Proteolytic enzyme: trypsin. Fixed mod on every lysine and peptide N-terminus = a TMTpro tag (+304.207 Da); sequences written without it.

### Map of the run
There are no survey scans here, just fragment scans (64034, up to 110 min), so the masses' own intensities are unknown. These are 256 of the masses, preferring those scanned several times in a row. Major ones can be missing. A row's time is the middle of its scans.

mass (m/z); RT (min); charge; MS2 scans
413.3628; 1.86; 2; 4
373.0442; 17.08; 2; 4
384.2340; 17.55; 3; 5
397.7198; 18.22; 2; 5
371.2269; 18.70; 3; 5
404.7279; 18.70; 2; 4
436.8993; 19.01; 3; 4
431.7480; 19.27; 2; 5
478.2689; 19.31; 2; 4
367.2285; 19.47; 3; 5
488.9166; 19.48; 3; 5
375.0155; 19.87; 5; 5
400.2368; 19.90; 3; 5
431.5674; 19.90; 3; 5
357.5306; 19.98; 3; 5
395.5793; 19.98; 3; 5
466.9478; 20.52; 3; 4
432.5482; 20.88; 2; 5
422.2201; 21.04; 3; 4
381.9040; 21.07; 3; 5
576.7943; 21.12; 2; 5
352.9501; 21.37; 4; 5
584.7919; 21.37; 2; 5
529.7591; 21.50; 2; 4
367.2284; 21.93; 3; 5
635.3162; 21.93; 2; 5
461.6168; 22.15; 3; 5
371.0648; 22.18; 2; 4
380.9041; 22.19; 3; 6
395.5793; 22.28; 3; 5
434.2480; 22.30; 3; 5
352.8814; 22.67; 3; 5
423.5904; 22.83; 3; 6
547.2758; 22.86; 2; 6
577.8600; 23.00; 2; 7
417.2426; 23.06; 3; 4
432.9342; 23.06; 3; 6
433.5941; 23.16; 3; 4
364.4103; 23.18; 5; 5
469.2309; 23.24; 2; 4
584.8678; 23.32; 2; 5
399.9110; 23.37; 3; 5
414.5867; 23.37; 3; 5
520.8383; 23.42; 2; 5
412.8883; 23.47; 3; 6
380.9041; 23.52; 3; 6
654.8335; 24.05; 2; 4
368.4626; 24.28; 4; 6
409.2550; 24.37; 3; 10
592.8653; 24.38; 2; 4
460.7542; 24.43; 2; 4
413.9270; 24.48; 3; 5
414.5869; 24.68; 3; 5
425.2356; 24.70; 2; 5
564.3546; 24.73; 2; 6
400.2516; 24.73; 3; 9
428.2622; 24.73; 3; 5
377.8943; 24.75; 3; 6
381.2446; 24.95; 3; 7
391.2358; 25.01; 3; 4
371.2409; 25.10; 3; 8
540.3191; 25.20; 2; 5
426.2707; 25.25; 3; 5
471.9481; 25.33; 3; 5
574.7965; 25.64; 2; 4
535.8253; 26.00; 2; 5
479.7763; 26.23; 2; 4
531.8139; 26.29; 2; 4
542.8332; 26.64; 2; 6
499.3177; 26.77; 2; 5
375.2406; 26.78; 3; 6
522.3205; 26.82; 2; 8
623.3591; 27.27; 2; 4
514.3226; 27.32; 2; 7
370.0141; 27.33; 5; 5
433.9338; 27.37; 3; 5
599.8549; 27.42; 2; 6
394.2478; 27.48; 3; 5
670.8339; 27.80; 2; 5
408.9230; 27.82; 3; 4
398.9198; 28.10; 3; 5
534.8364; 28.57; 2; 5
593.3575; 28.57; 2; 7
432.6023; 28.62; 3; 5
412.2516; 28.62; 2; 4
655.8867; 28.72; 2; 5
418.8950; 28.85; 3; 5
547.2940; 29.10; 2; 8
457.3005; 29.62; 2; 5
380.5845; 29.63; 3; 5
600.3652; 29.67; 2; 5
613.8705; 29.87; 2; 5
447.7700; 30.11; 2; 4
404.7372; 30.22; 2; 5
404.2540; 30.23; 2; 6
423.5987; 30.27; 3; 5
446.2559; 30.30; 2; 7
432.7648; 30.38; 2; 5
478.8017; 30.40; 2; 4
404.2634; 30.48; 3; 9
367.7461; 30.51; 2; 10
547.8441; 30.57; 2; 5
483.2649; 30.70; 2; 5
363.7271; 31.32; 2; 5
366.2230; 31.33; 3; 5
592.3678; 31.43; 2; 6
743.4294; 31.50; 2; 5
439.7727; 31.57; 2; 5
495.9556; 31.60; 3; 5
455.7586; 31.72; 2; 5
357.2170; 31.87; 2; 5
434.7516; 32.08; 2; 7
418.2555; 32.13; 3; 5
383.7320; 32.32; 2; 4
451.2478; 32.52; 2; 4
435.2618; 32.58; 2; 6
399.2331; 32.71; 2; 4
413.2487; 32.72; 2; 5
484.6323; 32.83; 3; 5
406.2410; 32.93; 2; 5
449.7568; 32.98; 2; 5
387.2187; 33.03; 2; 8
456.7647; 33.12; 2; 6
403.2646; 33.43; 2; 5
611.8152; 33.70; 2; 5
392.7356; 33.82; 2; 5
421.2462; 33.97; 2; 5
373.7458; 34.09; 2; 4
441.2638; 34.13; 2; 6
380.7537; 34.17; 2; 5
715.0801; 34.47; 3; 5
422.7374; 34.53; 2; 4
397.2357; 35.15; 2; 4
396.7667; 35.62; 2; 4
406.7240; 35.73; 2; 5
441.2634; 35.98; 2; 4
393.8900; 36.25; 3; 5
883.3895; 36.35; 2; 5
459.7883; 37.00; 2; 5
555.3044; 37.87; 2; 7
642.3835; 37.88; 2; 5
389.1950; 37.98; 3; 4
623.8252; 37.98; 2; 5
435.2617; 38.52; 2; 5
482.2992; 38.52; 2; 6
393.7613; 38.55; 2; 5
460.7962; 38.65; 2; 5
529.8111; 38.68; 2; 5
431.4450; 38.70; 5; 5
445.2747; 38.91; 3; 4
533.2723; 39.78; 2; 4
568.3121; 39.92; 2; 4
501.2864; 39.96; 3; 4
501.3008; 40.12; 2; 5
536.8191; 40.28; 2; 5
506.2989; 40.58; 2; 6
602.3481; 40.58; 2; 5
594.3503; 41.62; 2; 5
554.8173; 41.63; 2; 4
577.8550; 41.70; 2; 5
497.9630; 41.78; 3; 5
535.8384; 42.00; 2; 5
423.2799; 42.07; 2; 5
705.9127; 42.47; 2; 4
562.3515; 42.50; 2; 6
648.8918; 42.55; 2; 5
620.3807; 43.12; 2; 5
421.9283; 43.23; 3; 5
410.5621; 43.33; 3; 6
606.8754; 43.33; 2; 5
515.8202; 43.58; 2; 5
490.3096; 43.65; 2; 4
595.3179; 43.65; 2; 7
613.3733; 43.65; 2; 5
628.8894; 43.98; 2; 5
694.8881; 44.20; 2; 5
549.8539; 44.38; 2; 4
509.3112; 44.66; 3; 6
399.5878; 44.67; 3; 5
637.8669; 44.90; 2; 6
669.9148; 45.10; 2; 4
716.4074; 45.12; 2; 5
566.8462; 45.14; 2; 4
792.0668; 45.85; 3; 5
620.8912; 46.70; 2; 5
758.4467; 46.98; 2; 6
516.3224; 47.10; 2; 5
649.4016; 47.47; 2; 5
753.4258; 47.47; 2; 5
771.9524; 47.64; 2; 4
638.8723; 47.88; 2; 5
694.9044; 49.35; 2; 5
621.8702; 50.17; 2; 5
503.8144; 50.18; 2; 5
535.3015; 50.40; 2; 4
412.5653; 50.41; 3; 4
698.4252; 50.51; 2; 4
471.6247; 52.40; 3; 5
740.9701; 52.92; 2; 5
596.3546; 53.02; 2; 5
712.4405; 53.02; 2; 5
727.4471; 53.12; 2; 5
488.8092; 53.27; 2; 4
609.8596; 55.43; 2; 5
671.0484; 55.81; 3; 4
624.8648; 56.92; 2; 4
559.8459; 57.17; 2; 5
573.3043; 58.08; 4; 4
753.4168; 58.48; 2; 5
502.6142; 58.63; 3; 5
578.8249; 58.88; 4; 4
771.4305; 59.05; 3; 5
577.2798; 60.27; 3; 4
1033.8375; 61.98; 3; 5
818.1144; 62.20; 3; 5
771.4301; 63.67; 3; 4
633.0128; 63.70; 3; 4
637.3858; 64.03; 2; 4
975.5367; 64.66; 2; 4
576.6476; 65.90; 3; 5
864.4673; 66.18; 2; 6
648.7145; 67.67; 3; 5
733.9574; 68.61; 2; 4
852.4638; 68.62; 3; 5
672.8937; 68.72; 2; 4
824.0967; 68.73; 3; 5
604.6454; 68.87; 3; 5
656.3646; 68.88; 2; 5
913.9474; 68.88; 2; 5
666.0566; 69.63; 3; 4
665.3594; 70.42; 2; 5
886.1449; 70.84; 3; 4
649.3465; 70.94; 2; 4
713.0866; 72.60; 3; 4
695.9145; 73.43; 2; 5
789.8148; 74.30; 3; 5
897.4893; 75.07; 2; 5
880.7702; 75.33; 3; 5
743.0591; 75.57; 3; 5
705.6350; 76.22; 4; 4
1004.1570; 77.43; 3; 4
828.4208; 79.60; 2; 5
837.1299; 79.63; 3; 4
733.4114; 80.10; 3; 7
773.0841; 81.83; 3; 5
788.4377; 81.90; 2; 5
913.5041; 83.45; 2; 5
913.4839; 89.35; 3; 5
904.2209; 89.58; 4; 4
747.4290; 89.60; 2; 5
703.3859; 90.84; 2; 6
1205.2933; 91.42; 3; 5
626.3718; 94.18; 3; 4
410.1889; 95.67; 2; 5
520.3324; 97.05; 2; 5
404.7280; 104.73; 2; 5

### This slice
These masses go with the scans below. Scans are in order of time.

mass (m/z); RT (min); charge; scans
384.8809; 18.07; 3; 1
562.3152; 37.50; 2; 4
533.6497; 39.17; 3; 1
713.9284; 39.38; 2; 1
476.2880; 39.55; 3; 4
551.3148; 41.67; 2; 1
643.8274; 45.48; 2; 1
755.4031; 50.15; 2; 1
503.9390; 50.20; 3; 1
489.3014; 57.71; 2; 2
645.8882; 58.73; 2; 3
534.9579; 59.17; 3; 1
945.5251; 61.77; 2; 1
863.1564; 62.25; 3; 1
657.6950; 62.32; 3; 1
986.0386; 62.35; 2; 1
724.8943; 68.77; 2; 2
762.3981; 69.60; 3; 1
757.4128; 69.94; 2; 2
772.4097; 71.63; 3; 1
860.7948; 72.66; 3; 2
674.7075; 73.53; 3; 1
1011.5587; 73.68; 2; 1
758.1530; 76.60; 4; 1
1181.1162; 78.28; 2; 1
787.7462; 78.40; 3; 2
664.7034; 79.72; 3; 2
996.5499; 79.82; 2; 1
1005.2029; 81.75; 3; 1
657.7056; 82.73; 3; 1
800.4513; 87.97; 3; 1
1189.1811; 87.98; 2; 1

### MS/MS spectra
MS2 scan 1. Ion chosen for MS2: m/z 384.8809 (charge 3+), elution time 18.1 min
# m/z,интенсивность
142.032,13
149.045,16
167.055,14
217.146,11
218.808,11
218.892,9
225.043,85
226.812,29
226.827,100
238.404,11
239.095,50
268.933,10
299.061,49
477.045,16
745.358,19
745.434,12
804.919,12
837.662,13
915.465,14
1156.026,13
Ions assigned: no assignments
Putative peptide: no peptide assigned

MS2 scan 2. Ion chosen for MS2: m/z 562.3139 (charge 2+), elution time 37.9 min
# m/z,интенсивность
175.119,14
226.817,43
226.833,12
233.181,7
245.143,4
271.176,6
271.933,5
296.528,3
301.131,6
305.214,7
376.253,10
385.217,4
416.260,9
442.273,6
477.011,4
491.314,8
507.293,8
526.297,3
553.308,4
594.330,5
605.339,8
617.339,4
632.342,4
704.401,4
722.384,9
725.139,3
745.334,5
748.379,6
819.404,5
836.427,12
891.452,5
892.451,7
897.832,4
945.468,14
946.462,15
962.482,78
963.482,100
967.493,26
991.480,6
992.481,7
Ions assigned: y1+ (175.119), y5+ (617.339), y6+ (748.379), b1+ (376.253), b2+ (507.293), b3+ (594.330), b4+ (722.384), b5+ (836.427), y2-NH3+ (271.176), y3-NH3+ (385.217), b5-NH3+ (819.404), p-H2O++ (553.308), tag ion (305.214)
Putative peptide: AMSQNLR
Reliability: very strong

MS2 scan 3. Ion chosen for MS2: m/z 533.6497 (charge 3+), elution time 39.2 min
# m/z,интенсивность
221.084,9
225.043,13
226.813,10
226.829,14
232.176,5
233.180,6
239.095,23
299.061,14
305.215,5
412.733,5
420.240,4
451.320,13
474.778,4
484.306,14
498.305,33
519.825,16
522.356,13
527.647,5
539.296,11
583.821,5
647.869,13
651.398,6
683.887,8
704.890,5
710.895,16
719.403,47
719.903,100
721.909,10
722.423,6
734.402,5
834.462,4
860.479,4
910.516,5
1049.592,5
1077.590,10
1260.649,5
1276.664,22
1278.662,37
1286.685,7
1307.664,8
Ions assigned: y1+ (451.320), y2+ (522.356), y3+ (651.398), y6+ (910.516), b6++ (474.778), b7+ (1077.590), b7++ (539.296), b5-NH3+ (860.479), a7+ (1049.592), p-H2O+++ (527.647), tag ion (305.215)
Putative peptide: LRDTSAEAK
Reliability: strong

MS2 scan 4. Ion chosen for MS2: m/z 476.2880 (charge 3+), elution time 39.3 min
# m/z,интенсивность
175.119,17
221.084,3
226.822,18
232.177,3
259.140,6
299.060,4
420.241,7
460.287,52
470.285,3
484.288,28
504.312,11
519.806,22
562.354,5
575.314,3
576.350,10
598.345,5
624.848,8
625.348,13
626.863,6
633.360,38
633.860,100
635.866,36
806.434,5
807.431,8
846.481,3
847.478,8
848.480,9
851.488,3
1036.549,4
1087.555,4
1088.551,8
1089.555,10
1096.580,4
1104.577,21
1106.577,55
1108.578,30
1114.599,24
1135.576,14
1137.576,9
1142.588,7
Ions assigned: y1+ (175.119), y4+ (460.287), y5+ (575.314), y6++ (504.312), b1+ (420.241), b3++ (484.288), b4++ (519.806), b5++ (576.350), y2-NH3+ (259.140), p-H2O+++ (470.285)
Putative peptide: DKDALTR
Reliability: very strong

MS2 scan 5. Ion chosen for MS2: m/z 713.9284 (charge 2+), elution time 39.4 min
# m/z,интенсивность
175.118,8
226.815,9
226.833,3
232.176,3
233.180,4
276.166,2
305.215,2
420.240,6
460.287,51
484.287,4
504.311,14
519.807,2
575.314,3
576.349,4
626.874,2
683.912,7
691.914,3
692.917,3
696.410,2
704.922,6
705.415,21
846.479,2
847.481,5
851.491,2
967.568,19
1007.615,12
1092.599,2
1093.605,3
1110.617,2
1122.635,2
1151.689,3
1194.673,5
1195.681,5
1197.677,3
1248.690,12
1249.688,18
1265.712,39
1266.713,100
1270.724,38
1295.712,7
Same neutral mass as scan 4, at another charge and at about the same time. Recurring here: that scan's b1+, b4++, b5++, y1+, y4+, y5+ and y6++.
Ions assigned: y1+ (175.118), y2+ (276.166), y4+ (460.287), y5+ (575.314), y6+ (1007.615), y6++ (504.311), b1+ (420.240), b3+ (967.568), b4++ (519.807), b5+ (1151.689), b5++ (576.349), b6++ (626.874), p-H2O++ (704.922), p-NH3++ (705.415), tag ion (305.215)
Putative peptide: DKDALTR
Reliability: very strong

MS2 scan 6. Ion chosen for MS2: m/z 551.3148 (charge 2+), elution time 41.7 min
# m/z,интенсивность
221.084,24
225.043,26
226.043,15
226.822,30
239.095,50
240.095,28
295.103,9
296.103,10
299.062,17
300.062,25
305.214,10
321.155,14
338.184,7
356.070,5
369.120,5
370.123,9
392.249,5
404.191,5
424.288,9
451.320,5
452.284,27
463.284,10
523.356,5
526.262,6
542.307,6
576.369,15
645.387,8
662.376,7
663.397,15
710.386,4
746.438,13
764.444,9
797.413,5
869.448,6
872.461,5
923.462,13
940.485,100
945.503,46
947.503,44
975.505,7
Ions assigned: y2+ (338.184), y4+ (526.262), y6+ (710.386), b1+ (392.249), b2+ (463.284), b3+ (576.369), b4+ (663.397), b5+ (764.444), y2-NH3+ (321.155), b4-H2O+ (645.387), b5-H2O+ (746.438), p-H2O++ (542.307), tag ion (305.214)
Putative peptide: SALSTYR
Reliability: very strong

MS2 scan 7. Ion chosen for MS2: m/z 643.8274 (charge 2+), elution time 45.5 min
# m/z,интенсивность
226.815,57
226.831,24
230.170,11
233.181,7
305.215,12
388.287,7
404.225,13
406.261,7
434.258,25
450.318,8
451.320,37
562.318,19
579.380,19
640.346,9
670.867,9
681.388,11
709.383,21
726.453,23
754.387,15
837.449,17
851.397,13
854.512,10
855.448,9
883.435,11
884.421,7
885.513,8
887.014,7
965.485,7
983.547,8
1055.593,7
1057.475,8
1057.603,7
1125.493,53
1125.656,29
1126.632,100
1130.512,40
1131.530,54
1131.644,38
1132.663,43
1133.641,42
Ions assigned: y3+ (404.225), y7+ (851.397), b3+ (640.346), b4+ (754.387), b5+ (883.435), tag ion (305.215)
Putative peptide: MGFNETQR
Reliability: weak

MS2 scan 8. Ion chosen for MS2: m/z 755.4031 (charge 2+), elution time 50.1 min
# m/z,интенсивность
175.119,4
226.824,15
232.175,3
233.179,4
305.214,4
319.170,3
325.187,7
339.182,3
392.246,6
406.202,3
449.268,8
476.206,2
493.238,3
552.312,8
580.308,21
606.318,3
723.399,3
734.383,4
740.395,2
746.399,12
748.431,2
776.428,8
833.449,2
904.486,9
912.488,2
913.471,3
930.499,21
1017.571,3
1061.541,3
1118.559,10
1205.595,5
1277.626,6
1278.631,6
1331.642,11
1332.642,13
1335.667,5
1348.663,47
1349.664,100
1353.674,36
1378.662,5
Ions assigned: y1+ (175.119), y3+ (319.170), y4+ (406.202), y5+ (493.238), y6+ (606.318), y7+ (734.383), y8+ (833.449), y9+ (930.499), y10+ (1061.541), y11+ (1118.559), b1+ (392.246), b2+ (449.268), b3+ (580.308), b5+ (776.428), b6+ (904.486), b7+ (1017.571), y5-NH3+ (476.206), y9-H2O+ (912.488), y9-NH3+ (913.471), a3+ (552.312), a5+ (748.431), p-H2O++ (746.399), internal PVQ (325.187), tag ion (305.214)
Putative peptide: SGMPVQISSGSR
Reliability: very strong

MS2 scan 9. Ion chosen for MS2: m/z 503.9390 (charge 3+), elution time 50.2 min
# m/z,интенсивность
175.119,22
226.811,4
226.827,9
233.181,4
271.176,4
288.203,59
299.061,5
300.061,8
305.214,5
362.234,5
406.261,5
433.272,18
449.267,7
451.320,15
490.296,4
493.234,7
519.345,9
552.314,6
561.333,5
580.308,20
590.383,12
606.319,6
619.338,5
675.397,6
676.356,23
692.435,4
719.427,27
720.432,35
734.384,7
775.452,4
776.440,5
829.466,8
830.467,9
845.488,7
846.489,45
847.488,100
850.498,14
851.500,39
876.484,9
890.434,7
The same neutral mass as scan 8, at another charge and at about the same time. The peaks in common include that scan's b2+, b3+, y1+, y5+, y6+ and y7+.
Ions assigned: y1+ (175.119), y5+ (493.234), y6+ (606.319), y7+ (734.384), b2+ (449.267), b3+ (580.308), a3+ (552.314), tag ion (305.214)
Putative peptide: SGMPVQISSGSR
Reliability: strong

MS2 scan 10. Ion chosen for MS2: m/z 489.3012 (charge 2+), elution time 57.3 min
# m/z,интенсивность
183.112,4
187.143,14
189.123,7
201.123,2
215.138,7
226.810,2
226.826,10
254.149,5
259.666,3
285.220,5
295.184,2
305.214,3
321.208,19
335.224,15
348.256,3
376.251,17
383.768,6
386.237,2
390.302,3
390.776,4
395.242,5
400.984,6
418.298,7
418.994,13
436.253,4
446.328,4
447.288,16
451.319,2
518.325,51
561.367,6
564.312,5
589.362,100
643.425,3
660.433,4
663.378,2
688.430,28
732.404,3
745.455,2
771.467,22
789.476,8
Ions assigned: y2+ (189.123), b1+ (376.251), b2+ (447.288), b3+ (518.325), b4+ (589.362), b5+ (688.430), b6+ (789.476), b6-H2O+ (771.467), a1+ (348.256), a4+ (561.367), a5+ (660.433), internal VT-H2O (183.112), internal TL-CO (187.143), internal VT (201.123), internal TL (215.138), tag ion (305.214)
Putative peptide: AAAAVTLG
Reliability: strong

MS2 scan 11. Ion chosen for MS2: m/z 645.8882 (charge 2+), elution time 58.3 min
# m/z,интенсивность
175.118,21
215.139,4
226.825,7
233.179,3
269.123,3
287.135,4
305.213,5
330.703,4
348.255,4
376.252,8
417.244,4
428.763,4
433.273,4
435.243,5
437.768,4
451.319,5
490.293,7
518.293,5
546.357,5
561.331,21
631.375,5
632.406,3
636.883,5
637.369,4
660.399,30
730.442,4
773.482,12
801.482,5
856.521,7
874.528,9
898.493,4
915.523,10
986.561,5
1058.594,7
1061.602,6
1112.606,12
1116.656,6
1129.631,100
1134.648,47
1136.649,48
Ions assigned: y1+ (175.118), y3+ (417.244), y4+ (518.293), y5+ (631.375), y6+ (730.442), y7+ (801.482), y8+ (915.523), b1+ (376.252), b2+ (490.293), b3+ (561.331), b4+ (660.399), b5+ (773.482), b6+ (874.528), b8+ (1116.656), y2-NH3+ (287.135), y8-NH3+ (898.493), b6-H2O+ (856.521), a1+ (348.255), a4+ (632.406), p-H2O++ (636.883), p-NH3++ (637.369), tag ion (305.213)
Putative peptide: ANAVITLER
Reliability: very strong

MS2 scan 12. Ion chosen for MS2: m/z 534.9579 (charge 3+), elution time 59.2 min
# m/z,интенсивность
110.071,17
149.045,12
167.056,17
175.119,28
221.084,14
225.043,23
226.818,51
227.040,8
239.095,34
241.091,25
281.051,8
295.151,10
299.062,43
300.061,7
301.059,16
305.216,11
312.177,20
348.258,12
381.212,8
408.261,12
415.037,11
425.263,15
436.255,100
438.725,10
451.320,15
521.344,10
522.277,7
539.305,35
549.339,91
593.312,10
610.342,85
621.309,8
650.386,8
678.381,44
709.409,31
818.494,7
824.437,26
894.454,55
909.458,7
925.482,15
Ions assigned: y1+ (175.119), y2+ (312.177), y3+ (425.263), y4+ (539.305), y5+ (610.342), y6+ (709.409), y7+ (824.437), y8+ (925.482), b1+ (436.255), b2+ (549.339), b3+ (678.381), b5+ (894.454), y2-NH3+ (295.151), y4-NH3+ (522.277), y5-NH3+ (593.312), a1+ (408.261), a2+ (521.344), a3+ (650.386), imm(H) (110.071), tag ion (305.216)
Putative peptide: MLETDVANLHR
Reliability: very strong

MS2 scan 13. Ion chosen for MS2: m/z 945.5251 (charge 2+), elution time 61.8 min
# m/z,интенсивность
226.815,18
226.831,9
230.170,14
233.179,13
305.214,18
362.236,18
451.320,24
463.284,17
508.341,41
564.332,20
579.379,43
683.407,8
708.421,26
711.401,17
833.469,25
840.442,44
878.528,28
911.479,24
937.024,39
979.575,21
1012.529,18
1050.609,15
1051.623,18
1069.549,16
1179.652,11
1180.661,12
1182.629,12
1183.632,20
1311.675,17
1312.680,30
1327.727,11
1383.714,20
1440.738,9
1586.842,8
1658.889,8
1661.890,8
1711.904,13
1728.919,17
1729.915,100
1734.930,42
Ions assigned: y1+ (451.320), y2+ (508.341), y3+ (579.379), y4+ (708.421), y6+ (878.528), y7+ (979.575), y8+ (1050.609), y9+ (1179.652), b1+ (362.236), b2+ (463.284), b3+ (564.332), b4+ (711.401), b5+ (840.442), b6+ (911.479), b7+ (1012.529), b8+ (1069.549), b9+ (1182.629), b10+ (1311.675), a4+ (683.407), tag ion (305.214), y9+ M+1 (1180.661)
Putative peptide: GTTFEATGLEAGK
Reliability: very strong

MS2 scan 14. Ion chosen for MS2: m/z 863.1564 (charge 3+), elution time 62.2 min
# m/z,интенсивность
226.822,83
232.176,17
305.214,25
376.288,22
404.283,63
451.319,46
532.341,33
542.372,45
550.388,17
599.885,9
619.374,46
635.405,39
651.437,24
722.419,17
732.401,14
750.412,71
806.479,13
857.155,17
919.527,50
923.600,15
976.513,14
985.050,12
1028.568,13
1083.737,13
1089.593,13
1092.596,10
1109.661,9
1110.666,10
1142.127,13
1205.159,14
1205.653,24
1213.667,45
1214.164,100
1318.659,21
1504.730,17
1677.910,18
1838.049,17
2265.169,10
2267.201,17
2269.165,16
Ions assigned: y1+ (451.319), y2+ (550.388), y3+ (651.437), y4+ (1083.737), y4++ (542.372), y5++ (599.885), y6++ (635.405), y9++ (806.479), y11+ (1838.049), y11++ (919.527), y12++ (985.050), y13++ (1028.568), y14++ (1092.596), b1+ (404.283), b2+ (532.341), b3+ (619.374), b4+ (750.412), b6+ (976.513), b7+ (1089.593), b9+ (1318.659), b11+ (1504.730), b4-H2O+ (732.401), a1+ (376.288), a4+ (722.419), p-H2O+++ (857.155), tag ion (305.214)
Putative peptide: VQSMPEINDADKTVK
Reliability: very strong

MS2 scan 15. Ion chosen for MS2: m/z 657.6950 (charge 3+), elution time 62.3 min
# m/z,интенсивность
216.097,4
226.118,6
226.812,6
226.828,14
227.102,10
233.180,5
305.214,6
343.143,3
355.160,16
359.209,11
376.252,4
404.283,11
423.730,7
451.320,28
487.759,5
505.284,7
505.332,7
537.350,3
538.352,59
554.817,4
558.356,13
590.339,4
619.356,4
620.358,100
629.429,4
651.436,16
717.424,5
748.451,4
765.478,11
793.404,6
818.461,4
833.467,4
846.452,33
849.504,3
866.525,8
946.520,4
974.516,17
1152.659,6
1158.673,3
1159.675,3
Ions assigned: y1+ (451.320), y2+ (538.352), y3+ (651.436), y4+ (765.478), y5+ (866.525), b1+ (404.283), b2+ (505.332), b3+ (620.358), b5+ (846.452), b6+ (974.516), y4-NH3+ (748.451), y5-NH3+ (849.504), a5+ (818.461), a6+ (946.520), internal TN (216.097), internal PE (227.102), internal PEQ (355.160), tag ion (305.214)
Putative peptide: VTDPEQMTNLSK
Reliability: very strong

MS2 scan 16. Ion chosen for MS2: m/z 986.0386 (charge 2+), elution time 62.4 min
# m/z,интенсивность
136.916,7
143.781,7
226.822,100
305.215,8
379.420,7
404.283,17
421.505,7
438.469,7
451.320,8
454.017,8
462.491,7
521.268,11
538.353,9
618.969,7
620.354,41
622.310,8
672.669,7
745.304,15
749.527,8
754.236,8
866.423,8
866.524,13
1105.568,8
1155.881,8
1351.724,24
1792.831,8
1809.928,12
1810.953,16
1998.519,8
The same neutral mass as scan 15, in a different charge state and at about the same time. The peaks in common include that scan's b1+, b3+, y1+, y2+ and y5+.
Ions assigned: y1+ (451.320), y2+ (538.353), y5+ (866.524), y9+ (1351.724), b1+ (404.283), b3+ (620.354), tag ion (305.215)
Putative peptide: VTDPEQMTNLSK
Reliability: strong

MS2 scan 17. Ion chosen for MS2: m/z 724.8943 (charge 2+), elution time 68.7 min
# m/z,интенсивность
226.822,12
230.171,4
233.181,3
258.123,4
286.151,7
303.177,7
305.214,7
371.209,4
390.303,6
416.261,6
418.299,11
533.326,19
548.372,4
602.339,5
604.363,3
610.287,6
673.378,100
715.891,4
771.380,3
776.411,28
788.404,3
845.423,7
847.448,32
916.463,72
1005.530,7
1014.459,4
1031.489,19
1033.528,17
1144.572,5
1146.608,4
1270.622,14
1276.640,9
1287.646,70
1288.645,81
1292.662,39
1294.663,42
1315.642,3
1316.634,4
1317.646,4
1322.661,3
Ions assigned: y3+ (303.177), y4+ (416.261), y5+ (602.339), y6+ (673.378), y7+ (788.404), y8+ (845.423), y9+ (916.463), y10+ (1031.489), b1+ (418.299), b2+ (533.326), b3+ (604.363), b5+ (776.411), b6+ (847.448), b7+ (1033.528), b8+ (1146.608), y3-NH3+ (286.151), y7-NH3+ (771.380), y10-NH3+ (1014.459), a1+ (390.303), a7+ (1005.530), p-H2O++ (715.891), internal AW (258.123), internal AWI (371.209), tag ion (305.214)
Putative peptide: LDAGDAWIAGR
Reliability: very strong

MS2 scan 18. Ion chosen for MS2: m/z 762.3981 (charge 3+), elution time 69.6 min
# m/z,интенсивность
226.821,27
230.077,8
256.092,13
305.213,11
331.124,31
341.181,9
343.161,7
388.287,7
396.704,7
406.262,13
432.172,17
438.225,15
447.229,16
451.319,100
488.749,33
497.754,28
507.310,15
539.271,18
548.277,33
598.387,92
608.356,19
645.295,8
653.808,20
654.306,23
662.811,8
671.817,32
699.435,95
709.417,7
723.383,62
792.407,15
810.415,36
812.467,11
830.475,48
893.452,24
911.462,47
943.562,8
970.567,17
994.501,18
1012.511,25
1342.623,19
Ions assigned: y1+ (451.319), y2+ (598.387), y3+ (699.435), y4+ (830.475), y5+ (943.562), b1+ (406.262), b2+ (507.310), b3+ (608.356), b4+ (723.383), b5+ (810.415), b6+ (911.462), b7+ (1012.511), b10+ (1342.623), y4-H2O+ (812.467), b5-H2O+ (792.407), b6-H2O+ (893.452), b7-H2O+ (994.501), internal ND (230.077), internal TND (331.124), internal NDL (343.161), internal TTND (432.172), tag ion (305.213)
Putative peptide: TTTDSTTTNDLMTFK
Reliability: very strong

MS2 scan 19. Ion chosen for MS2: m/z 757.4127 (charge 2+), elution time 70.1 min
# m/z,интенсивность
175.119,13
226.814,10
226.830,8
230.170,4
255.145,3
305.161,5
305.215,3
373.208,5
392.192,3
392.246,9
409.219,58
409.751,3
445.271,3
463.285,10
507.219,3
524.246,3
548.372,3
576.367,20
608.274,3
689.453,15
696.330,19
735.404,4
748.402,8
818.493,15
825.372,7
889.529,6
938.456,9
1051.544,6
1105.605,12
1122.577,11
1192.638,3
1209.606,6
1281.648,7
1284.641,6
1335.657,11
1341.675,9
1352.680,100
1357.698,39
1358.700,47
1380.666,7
Ions assigned: y1+ (175.119), y3+ (409.219), y4+ (524.246), y6+ (696.330), y7+ (825.372), y8+ (938.456), y9+ (1051.544), y10+ (1122.577), b1+ (392.246), b2+ (463.285), b3+ (576.367), b4+ (689.453), b5+ (818.493), b6+ (889.529), b8+ (1105.605), b9+ (1192.638), y2-NH3+ (305.161), y3-NH3+ (392.192), y4-NH3+ (507.219), b2-H2O+ (445.271), a3+ (548.372), p-H2O++ (748.402), tag ion (305.215)
Putative peptide: SALIEATDSFR
Reliability: very strong

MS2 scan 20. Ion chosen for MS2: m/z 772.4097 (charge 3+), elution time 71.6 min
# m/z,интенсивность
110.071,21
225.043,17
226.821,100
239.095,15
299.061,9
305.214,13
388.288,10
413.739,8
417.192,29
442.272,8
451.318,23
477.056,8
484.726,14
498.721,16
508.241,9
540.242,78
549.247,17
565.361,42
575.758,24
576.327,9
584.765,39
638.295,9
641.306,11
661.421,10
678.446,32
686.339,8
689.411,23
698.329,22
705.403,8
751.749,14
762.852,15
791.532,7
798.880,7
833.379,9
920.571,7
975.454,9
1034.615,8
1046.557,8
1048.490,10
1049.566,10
Ions assigned: y1+ (451.318), y2+ (565.361), y3+ (678.446), y4+ (791.532), y5+ (920.571), y6+ (1034.615), b1+ (442.272), b3+ (686.339), b4+ (833.379), b4++ (417.192), b5++ (498.721), b6++ (549.247), b7++ (584.765), b8++ (641.306), b9++ (698.329), b10++ (762.852), y3-NH3+ (661.421), b6-H2O++ (540.242), b7-H2O++ (575.758), imm(H) (110.071), tag ion (305.214)
Putative peptide: HEDM(ox)YTAINELINK
Reliability: very strong

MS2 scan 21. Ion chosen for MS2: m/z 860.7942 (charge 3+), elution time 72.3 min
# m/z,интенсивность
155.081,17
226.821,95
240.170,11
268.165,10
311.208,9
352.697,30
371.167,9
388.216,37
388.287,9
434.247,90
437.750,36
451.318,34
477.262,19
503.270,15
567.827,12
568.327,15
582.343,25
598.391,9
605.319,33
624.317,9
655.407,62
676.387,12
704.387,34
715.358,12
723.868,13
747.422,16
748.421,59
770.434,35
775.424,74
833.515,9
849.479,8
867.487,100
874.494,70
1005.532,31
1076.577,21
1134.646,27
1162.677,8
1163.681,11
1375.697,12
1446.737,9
Ions assigned: y1+ (451.318), y2+ (598.391), y3+ (655.407), y4+ (770.434), y5+ (867.487), y5++ (434.247), y8+ (1134.646), y8++ (567.827), b2+ (477.262), b3+ (605.319), b4+ (704.387), b5+ (775.424), b6+ (874.494), b7+ (1005.532), b8+ (1076.577), b11+ (1375.697), b12+ (1446.737), internal PG (155.081), internal PGL (268.165), internal ANGQ (371.167), y8++ M+1 (568.327)
Putative peptide: GDQVAVMANGQAPGLPN(deam)GFK
Reliability: very strong

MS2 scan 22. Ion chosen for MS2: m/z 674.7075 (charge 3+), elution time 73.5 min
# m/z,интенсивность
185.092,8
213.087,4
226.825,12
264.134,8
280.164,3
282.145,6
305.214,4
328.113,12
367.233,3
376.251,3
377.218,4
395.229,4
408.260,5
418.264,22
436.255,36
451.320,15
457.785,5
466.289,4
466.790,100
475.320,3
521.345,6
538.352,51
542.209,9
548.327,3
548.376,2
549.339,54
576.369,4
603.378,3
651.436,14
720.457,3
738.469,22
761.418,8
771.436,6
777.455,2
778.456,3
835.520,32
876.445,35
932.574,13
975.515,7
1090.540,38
Ions assigned: y1+ (451.320), y2+ (538.352), y3+ (651.436), y4+ (738.469), y5+ (835.520), y5++ (418.264), y6+ (932.574), y6++ (466.790), b1+ (436.255), b2+ (549.339), b4+ (761.418), b5+ (876.445), b6+ (975.515), b7+ (1090.540), y4-H2O+ (720.457), y6-H2O++ (457.785), a1+ (408.260), a2+ (521.345), internal PS (185.092), internal PD (213.087), internal PPS-H2O (264.134), internal PPS (282.145), internal PDD (328.113), internal PPSI (395.229), internal PDDVD (542.209), tag ion (305.214)
Putative peptide: MLPDDVDPPSISK
Reliability: very strong

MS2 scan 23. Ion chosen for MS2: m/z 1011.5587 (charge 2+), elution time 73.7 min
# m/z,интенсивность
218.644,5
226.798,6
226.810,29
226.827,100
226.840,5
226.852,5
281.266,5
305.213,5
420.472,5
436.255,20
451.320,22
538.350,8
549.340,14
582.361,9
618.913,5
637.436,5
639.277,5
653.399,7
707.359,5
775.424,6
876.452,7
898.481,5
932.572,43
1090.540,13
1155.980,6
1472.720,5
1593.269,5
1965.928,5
Same neutral mass as scan 22, in a different charge state and at about the same time. The peaks in common include that scan's b1+, b2+, b5+, b7+, y1+, y2+ and y6+.
Ions assigned: y1+ (451.320), y2+ (538.350), y6+ (932.572), b1+ (436.255), b2+ (549.340), b5+ (876.452), b7+ (1090.540), tag ion (305.213)
Putative peptide: MLPDDVDPPSISK
Reliability: very strong

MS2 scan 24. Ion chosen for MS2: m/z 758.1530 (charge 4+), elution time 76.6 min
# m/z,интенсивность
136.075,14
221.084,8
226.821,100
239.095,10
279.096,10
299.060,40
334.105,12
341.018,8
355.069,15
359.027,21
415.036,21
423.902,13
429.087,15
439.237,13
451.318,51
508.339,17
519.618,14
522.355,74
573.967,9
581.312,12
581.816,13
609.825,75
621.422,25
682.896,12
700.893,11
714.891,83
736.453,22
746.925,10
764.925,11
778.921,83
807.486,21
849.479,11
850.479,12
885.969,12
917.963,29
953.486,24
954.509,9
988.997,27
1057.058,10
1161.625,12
Ions assigned: y1+ (451.318), y2+ (522.355), y3+ (621.422), y4+ (736.453), y5+ (807.486), y6+ (954.509), b7+ (1161.625), b7++ (581.312), b8++ (609.825), b10++ (714.891), b11++ (778.921), b13++ (917.963), b14++ (953.486), b15++ (988.997), internal YD (279.096), internal M(ox)AD (334.105), imm(Y) (136.075), b7++ M+1 (581.816)
Putative peptide: RPDLM(ox)IDGPLQYDAAVM(ox)ADVAK
Reliability: very strong

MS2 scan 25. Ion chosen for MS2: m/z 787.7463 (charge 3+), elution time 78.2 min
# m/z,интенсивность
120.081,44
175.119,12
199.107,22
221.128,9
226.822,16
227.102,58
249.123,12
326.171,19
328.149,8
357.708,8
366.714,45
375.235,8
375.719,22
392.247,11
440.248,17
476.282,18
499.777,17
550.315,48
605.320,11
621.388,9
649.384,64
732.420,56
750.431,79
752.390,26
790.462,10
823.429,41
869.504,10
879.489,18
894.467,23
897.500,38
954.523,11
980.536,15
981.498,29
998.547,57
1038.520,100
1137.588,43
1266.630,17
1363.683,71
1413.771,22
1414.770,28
Ions assigned: y1+ (175.119), y3+ (375.235), y4+ (476.282), y5+ (605.320), y6+ (752.390), y7+ (823.429), y8+ (894.467), y9+ (981.498), y10+ (1038.520), y11+ (1137.588), y12+ (1266.630), y13+ (1363.683), b1+ (392.247), b3+ (550.315), b4+ (649.384), b5+ (750.431), b6+ (897.500), b7+ (998.547), b5-H2O+ (732.420), b6-H2O+ (879.489), b7-H2O+ (980.536), a4+ (621.388), a6+ (869.504), internal TP (199.107), internal TF-CO (221.128), internal PE (227.102), internal TF (249.123), internal PEV (326.171), internal TPE (328.149), imm(F) (120.081)
Putative peptide: SGTVTFTPEVGSAAFETSLR
Reliability: very strong

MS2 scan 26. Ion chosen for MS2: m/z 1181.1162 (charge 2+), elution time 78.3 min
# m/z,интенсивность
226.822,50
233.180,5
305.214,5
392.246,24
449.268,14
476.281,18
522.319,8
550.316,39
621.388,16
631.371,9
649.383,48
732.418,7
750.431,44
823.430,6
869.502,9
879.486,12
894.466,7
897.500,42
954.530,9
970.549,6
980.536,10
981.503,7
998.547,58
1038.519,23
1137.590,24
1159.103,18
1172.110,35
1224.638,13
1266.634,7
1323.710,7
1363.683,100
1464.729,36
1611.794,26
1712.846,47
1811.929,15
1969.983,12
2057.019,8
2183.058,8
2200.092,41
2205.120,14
Same neutral mass as scan 25, in a different charge state and at about the same time. Recurring here: scan 25's y4+, y7+, y8+, y9+, y10+, y11+, y12+ and y13+.
Ions assigned: y4+ (476.281), y7+ (823.430), y8+ (894.466), y9+ (981.503), y10+ (1038.519), y11+ (1137.590), y12+ (1266.634), y13+ (1363.683), y14+ (1464.729), y15+ (1611.794), y16+ (1712.846), y17+ (1811.929), y19+ (1969.983), b1+ (392.246), b2+ (449.268), b3+ (550.316), b4+ (649.383), b5+ (750.431), b6+ (897.500), b7+ (998.547), b9+ (1224.638), b10+ (1323.710), b4-H2O+ (631.371), b5-H2O+ (732.418), b6-H2O+ (879.486), b7-H2O+ (980.536), a3+ (522.319), a4+ (621.388), a6+ (869.502), a7+ (970.549), p-H2O++ (1172.110), tag ion (305.214)
Putative peptide: SGTVTFTPEVGSAAFETSLR
Reliability: very strong

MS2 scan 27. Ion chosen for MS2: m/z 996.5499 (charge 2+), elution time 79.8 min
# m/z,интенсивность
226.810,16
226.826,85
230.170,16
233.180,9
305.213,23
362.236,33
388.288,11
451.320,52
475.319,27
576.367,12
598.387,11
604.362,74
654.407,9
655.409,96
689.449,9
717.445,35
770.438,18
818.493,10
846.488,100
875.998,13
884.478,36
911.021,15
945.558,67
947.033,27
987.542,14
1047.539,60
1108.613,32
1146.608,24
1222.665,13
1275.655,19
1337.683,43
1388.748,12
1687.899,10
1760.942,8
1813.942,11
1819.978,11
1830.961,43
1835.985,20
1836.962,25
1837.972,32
Ions assigned: y1+ (451.320), y2+ (598.387), y3+ (655.409), y4+ (770.438), y5+ (884.478), y6+ (1047.539), y7+ (1146.608), y8+ (1275.655), y9+ (1388.748), b1+ (362.236), b2+ (475.319), b3+ (604.362), b4+ (717.445), b5+ (846.488), b6+ (945.558), b7+ (1108.613), b8+ (1222.665), b9+ (1337.683), a3+ (576.367), a4+ (689.449), a5+ (818.493), p-H2O++ (987.542), tag ion (305.213)
Putative peptide: GLELEVYNDGFK
Reliability: very strong

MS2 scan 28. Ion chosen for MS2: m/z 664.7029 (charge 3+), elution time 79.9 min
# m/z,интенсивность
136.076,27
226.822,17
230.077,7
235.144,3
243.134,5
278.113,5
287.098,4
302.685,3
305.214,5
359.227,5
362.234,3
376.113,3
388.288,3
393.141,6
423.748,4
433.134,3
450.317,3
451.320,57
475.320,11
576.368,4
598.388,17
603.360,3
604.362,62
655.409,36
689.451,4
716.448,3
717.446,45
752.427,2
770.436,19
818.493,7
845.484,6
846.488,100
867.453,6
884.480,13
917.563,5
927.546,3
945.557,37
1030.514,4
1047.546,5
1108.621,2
Same neutral mass as scan 27, at another charge and at about the same time. Recurring here: scan 27's b6+, b7+, y1+, y2+, y3+, y4+, y5+ and y6+.
Ions assigned: y1+ (451.320), y2+ (598.388), y3+ (655.409), y4+ (770.436), y5+ (884.480), y6+ (1047.546), b1+ (362.234), b2+ (475.320), b3+ (604.362), b4+ (717.446), b5+ (846.488), b6+ (945.557), b7+ (1108.621), y4-H2O+ (752.427), y5-NH3+ (867.453), y6-NH3+ (1030.514), b6-H2O+ (927.546), a3+ (576.368), a4+ (689.451), a5+ (818.493), a6+ (917.563), internal ND (230.077), internal LE (243.134), internal YN (278.113), internal NDG (287.098), internal YND (393.141), imm(Y) (136.076), tag ion (305.214)
Putative peptide: GLELEVYNDGFK
Reliability: very strong

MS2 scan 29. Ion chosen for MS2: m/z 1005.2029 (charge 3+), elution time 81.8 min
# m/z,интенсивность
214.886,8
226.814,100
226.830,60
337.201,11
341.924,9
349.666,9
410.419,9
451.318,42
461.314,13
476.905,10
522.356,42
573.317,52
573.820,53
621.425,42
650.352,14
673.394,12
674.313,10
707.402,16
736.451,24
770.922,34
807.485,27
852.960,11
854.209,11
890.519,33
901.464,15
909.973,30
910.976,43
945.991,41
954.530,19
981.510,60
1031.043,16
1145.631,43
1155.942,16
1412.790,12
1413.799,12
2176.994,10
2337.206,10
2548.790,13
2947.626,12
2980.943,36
Against scan 24, the neutral mass is about 16.00 Da lighter. Recurring here: that scan's y1+, y2+, y3+, y4+, y5+ and y6+. Moved by the same mass, divided by the ion's charge: that scan's b7+ to 1145.631, b7++ to 573.317, b11++ to 770.922, b13++ to 909.973.
Ions assigned: y1+ (451.318), y2+ (522.356), y3+ (621.425), y4+ (736.451), y5+ (807.485), y6+ (954.530), b1+ (461.314), b3+ (673.394), b3++ (337.201), b7+ (1145.631), b7++ (573.317), b9++ (650.352), b10+ (1412.790), b11++ (770.922), b13++ (909.973), y6-CH4SO+ (890.519), b13-NH3++ (901.464), b7++ M+1 (573.820), b10+ M+1 (1413.799)
Putative peptide: RPDLMIDGPLQYDAAVM(ox)ADVAK
Reliability: very strong

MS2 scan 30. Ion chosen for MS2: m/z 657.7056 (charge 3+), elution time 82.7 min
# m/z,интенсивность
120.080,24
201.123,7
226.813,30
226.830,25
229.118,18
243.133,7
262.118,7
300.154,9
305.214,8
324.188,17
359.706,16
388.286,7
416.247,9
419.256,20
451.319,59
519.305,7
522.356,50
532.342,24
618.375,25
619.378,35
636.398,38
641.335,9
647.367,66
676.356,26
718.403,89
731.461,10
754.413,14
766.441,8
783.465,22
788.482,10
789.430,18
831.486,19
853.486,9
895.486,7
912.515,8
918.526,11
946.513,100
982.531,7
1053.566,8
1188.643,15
Ions assigned: y1+ (451.319), y2+ (522.356), y3+ (636.398), y4+ (783.465), y5+ (912.515), b1+ (419.256), b2+ (532.342), b3+ (647.367), b4+ (718.403), b5+ (831.486), b6+ (946.513), b8+ (1188.643), y4-NH3+ (766.441), y5-NH3+ (895.486), internal LD-CO (201.123), internal LD (229.118), internal LE (243.133), internal FN (262.118), internal LDA (300.154), imm(F) (120.080), tag ion (305.214)
Putative peptide: NLDALDLEFNAK
Reliability: very strong

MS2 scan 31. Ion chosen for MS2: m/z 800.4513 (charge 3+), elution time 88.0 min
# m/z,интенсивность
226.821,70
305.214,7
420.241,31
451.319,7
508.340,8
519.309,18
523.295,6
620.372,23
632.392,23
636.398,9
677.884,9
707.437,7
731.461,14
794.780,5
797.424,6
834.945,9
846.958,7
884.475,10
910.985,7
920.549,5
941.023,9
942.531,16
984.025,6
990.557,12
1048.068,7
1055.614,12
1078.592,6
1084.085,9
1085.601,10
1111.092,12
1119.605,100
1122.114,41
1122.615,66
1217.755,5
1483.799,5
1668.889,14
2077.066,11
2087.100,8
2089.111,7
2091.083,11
Ions assigned: y1+ (451.319), y2+ (508.340), y4+ (636.398), y5+ (707.437), y8+ (920.549), y11+ (1217.755), y12++ (677.884), y13+ (1483.799), y15+ (1668.889), y15++ (834.945), y16++ (884.475), y17++ (941.023), y18++ (990.557), b1+ (420.241), b2+ (519.309), b3+ (632.392), b4+ (731.461), p-NH3+++ (794.780), tag ion (305.214)
Putative peptide: DVIVNAEDAIIGGVAGAGK + a sodium ion in place of a proton (+21.982 Da) (site open)
Reliability: strong

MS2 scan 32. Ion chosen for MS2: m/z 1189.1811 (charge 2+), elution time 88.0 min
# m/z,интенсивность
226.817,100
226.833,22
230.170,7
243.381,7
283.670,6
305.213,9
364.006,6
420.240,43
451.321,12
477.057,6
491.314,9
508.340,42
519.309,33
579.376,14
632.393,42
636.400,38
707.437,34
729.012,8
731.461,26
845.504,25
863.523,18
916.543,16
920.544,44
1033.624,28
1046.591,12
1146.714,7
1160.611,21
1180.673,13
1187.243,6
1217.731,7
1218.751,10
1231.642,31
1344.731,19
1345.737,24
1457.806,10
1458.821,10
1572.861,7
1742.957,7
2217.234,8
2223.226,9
Compared with scan 31, the neutral mass is about 21.98 Da lighter. Recurring here: that scan's b2+, b3+, b4+, y1+, y2+, y4+, y5+ and y8+.
Ions assigned: y1+ (451.321), y2+ (508.340), y3+ (579.376), y4+ (636.400), y5+ (707.437), y7+ (863.523), y8+ (920.544), y9+ (1033.624), y10+ (1146.714), b1+ (420.240), b2+ (519.309), b3+ (632.393), b4+ (731.461), b5+ (845.504), b6+ (916.543), b8+ (1160.611), b9+ (1231.642), b10+ (1344.731), b11+ (1457.806), a2+ (491.314), p-NH3++ (1180.673), tag ion (305.213), b10+ M+1 (1345.737), b11+ M+1 (1458.821)
Putative peptide: DVIVNAEDAIIGGVAGAGK
Reliability: very strong

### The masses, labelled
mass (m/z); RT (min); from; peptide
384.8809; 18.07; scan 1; unknown
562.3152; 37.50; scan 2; AMSQNLR
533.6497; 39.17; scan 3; LRDTSAEAK
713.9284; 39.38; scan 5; DKDALTR
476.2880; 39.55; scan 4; DKDALTR
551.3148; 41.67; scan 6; SALSTYR
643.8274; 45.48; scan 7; MGFNETQR (uncertain)
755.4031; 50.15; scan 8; SGMPVQISSGSR
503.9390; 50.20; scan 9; SGMPVQISSGSR
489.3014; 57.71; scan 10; AAAAVTLG
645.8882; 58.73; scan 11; ANAVITLER
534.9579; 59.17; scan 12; MLETDVANLHR
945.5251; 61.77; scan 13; GTTFEATGLEAGK
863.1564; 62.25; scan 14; VQSMPEINDADKTVK
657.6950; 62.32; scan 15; VTDPEQMTNLSK
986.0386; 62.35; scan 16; VTDPEQMTNLSK
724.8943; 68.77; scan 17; LDAGDAWIAGR
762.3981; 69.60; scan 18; TTTDSTTTNDLMTFK
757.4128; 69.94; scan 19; SALIEATDSFR
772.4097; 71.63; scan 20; HEDM(ox)YTAINELINK
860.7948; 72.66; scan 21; GDQVAVMANGQAPGLPN(deam)GFK
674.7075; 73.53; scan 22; MLPDDVDPPSISK
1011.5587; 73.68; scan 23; MLPDDVDPPSISK
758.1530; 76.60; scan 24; RPDLM(ox)IDGPLQYDAAVM(ox)ADVAK
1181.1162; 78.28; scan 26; SGTVTFTPEVGSAAFETSLR
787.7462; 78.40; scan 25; SGTVTFTPEVGSAAFETSLR
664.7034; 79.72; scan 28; GLELEVYNDGFK
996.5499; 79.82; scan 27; GLELEVYNDGFK
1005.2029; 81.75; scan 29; RPDLMIDGPLQYDAAVM(ox)ADVAK
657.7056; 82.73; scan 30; NLDALDLEFNAK
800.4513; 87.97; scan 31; DVIVNAEDAIIGGVAGAGK with a sodium ion in place of a proton (+21.982 Da) (unlocalised)
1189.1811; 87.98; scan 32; DVIVNAEDAIIGGVAGAGK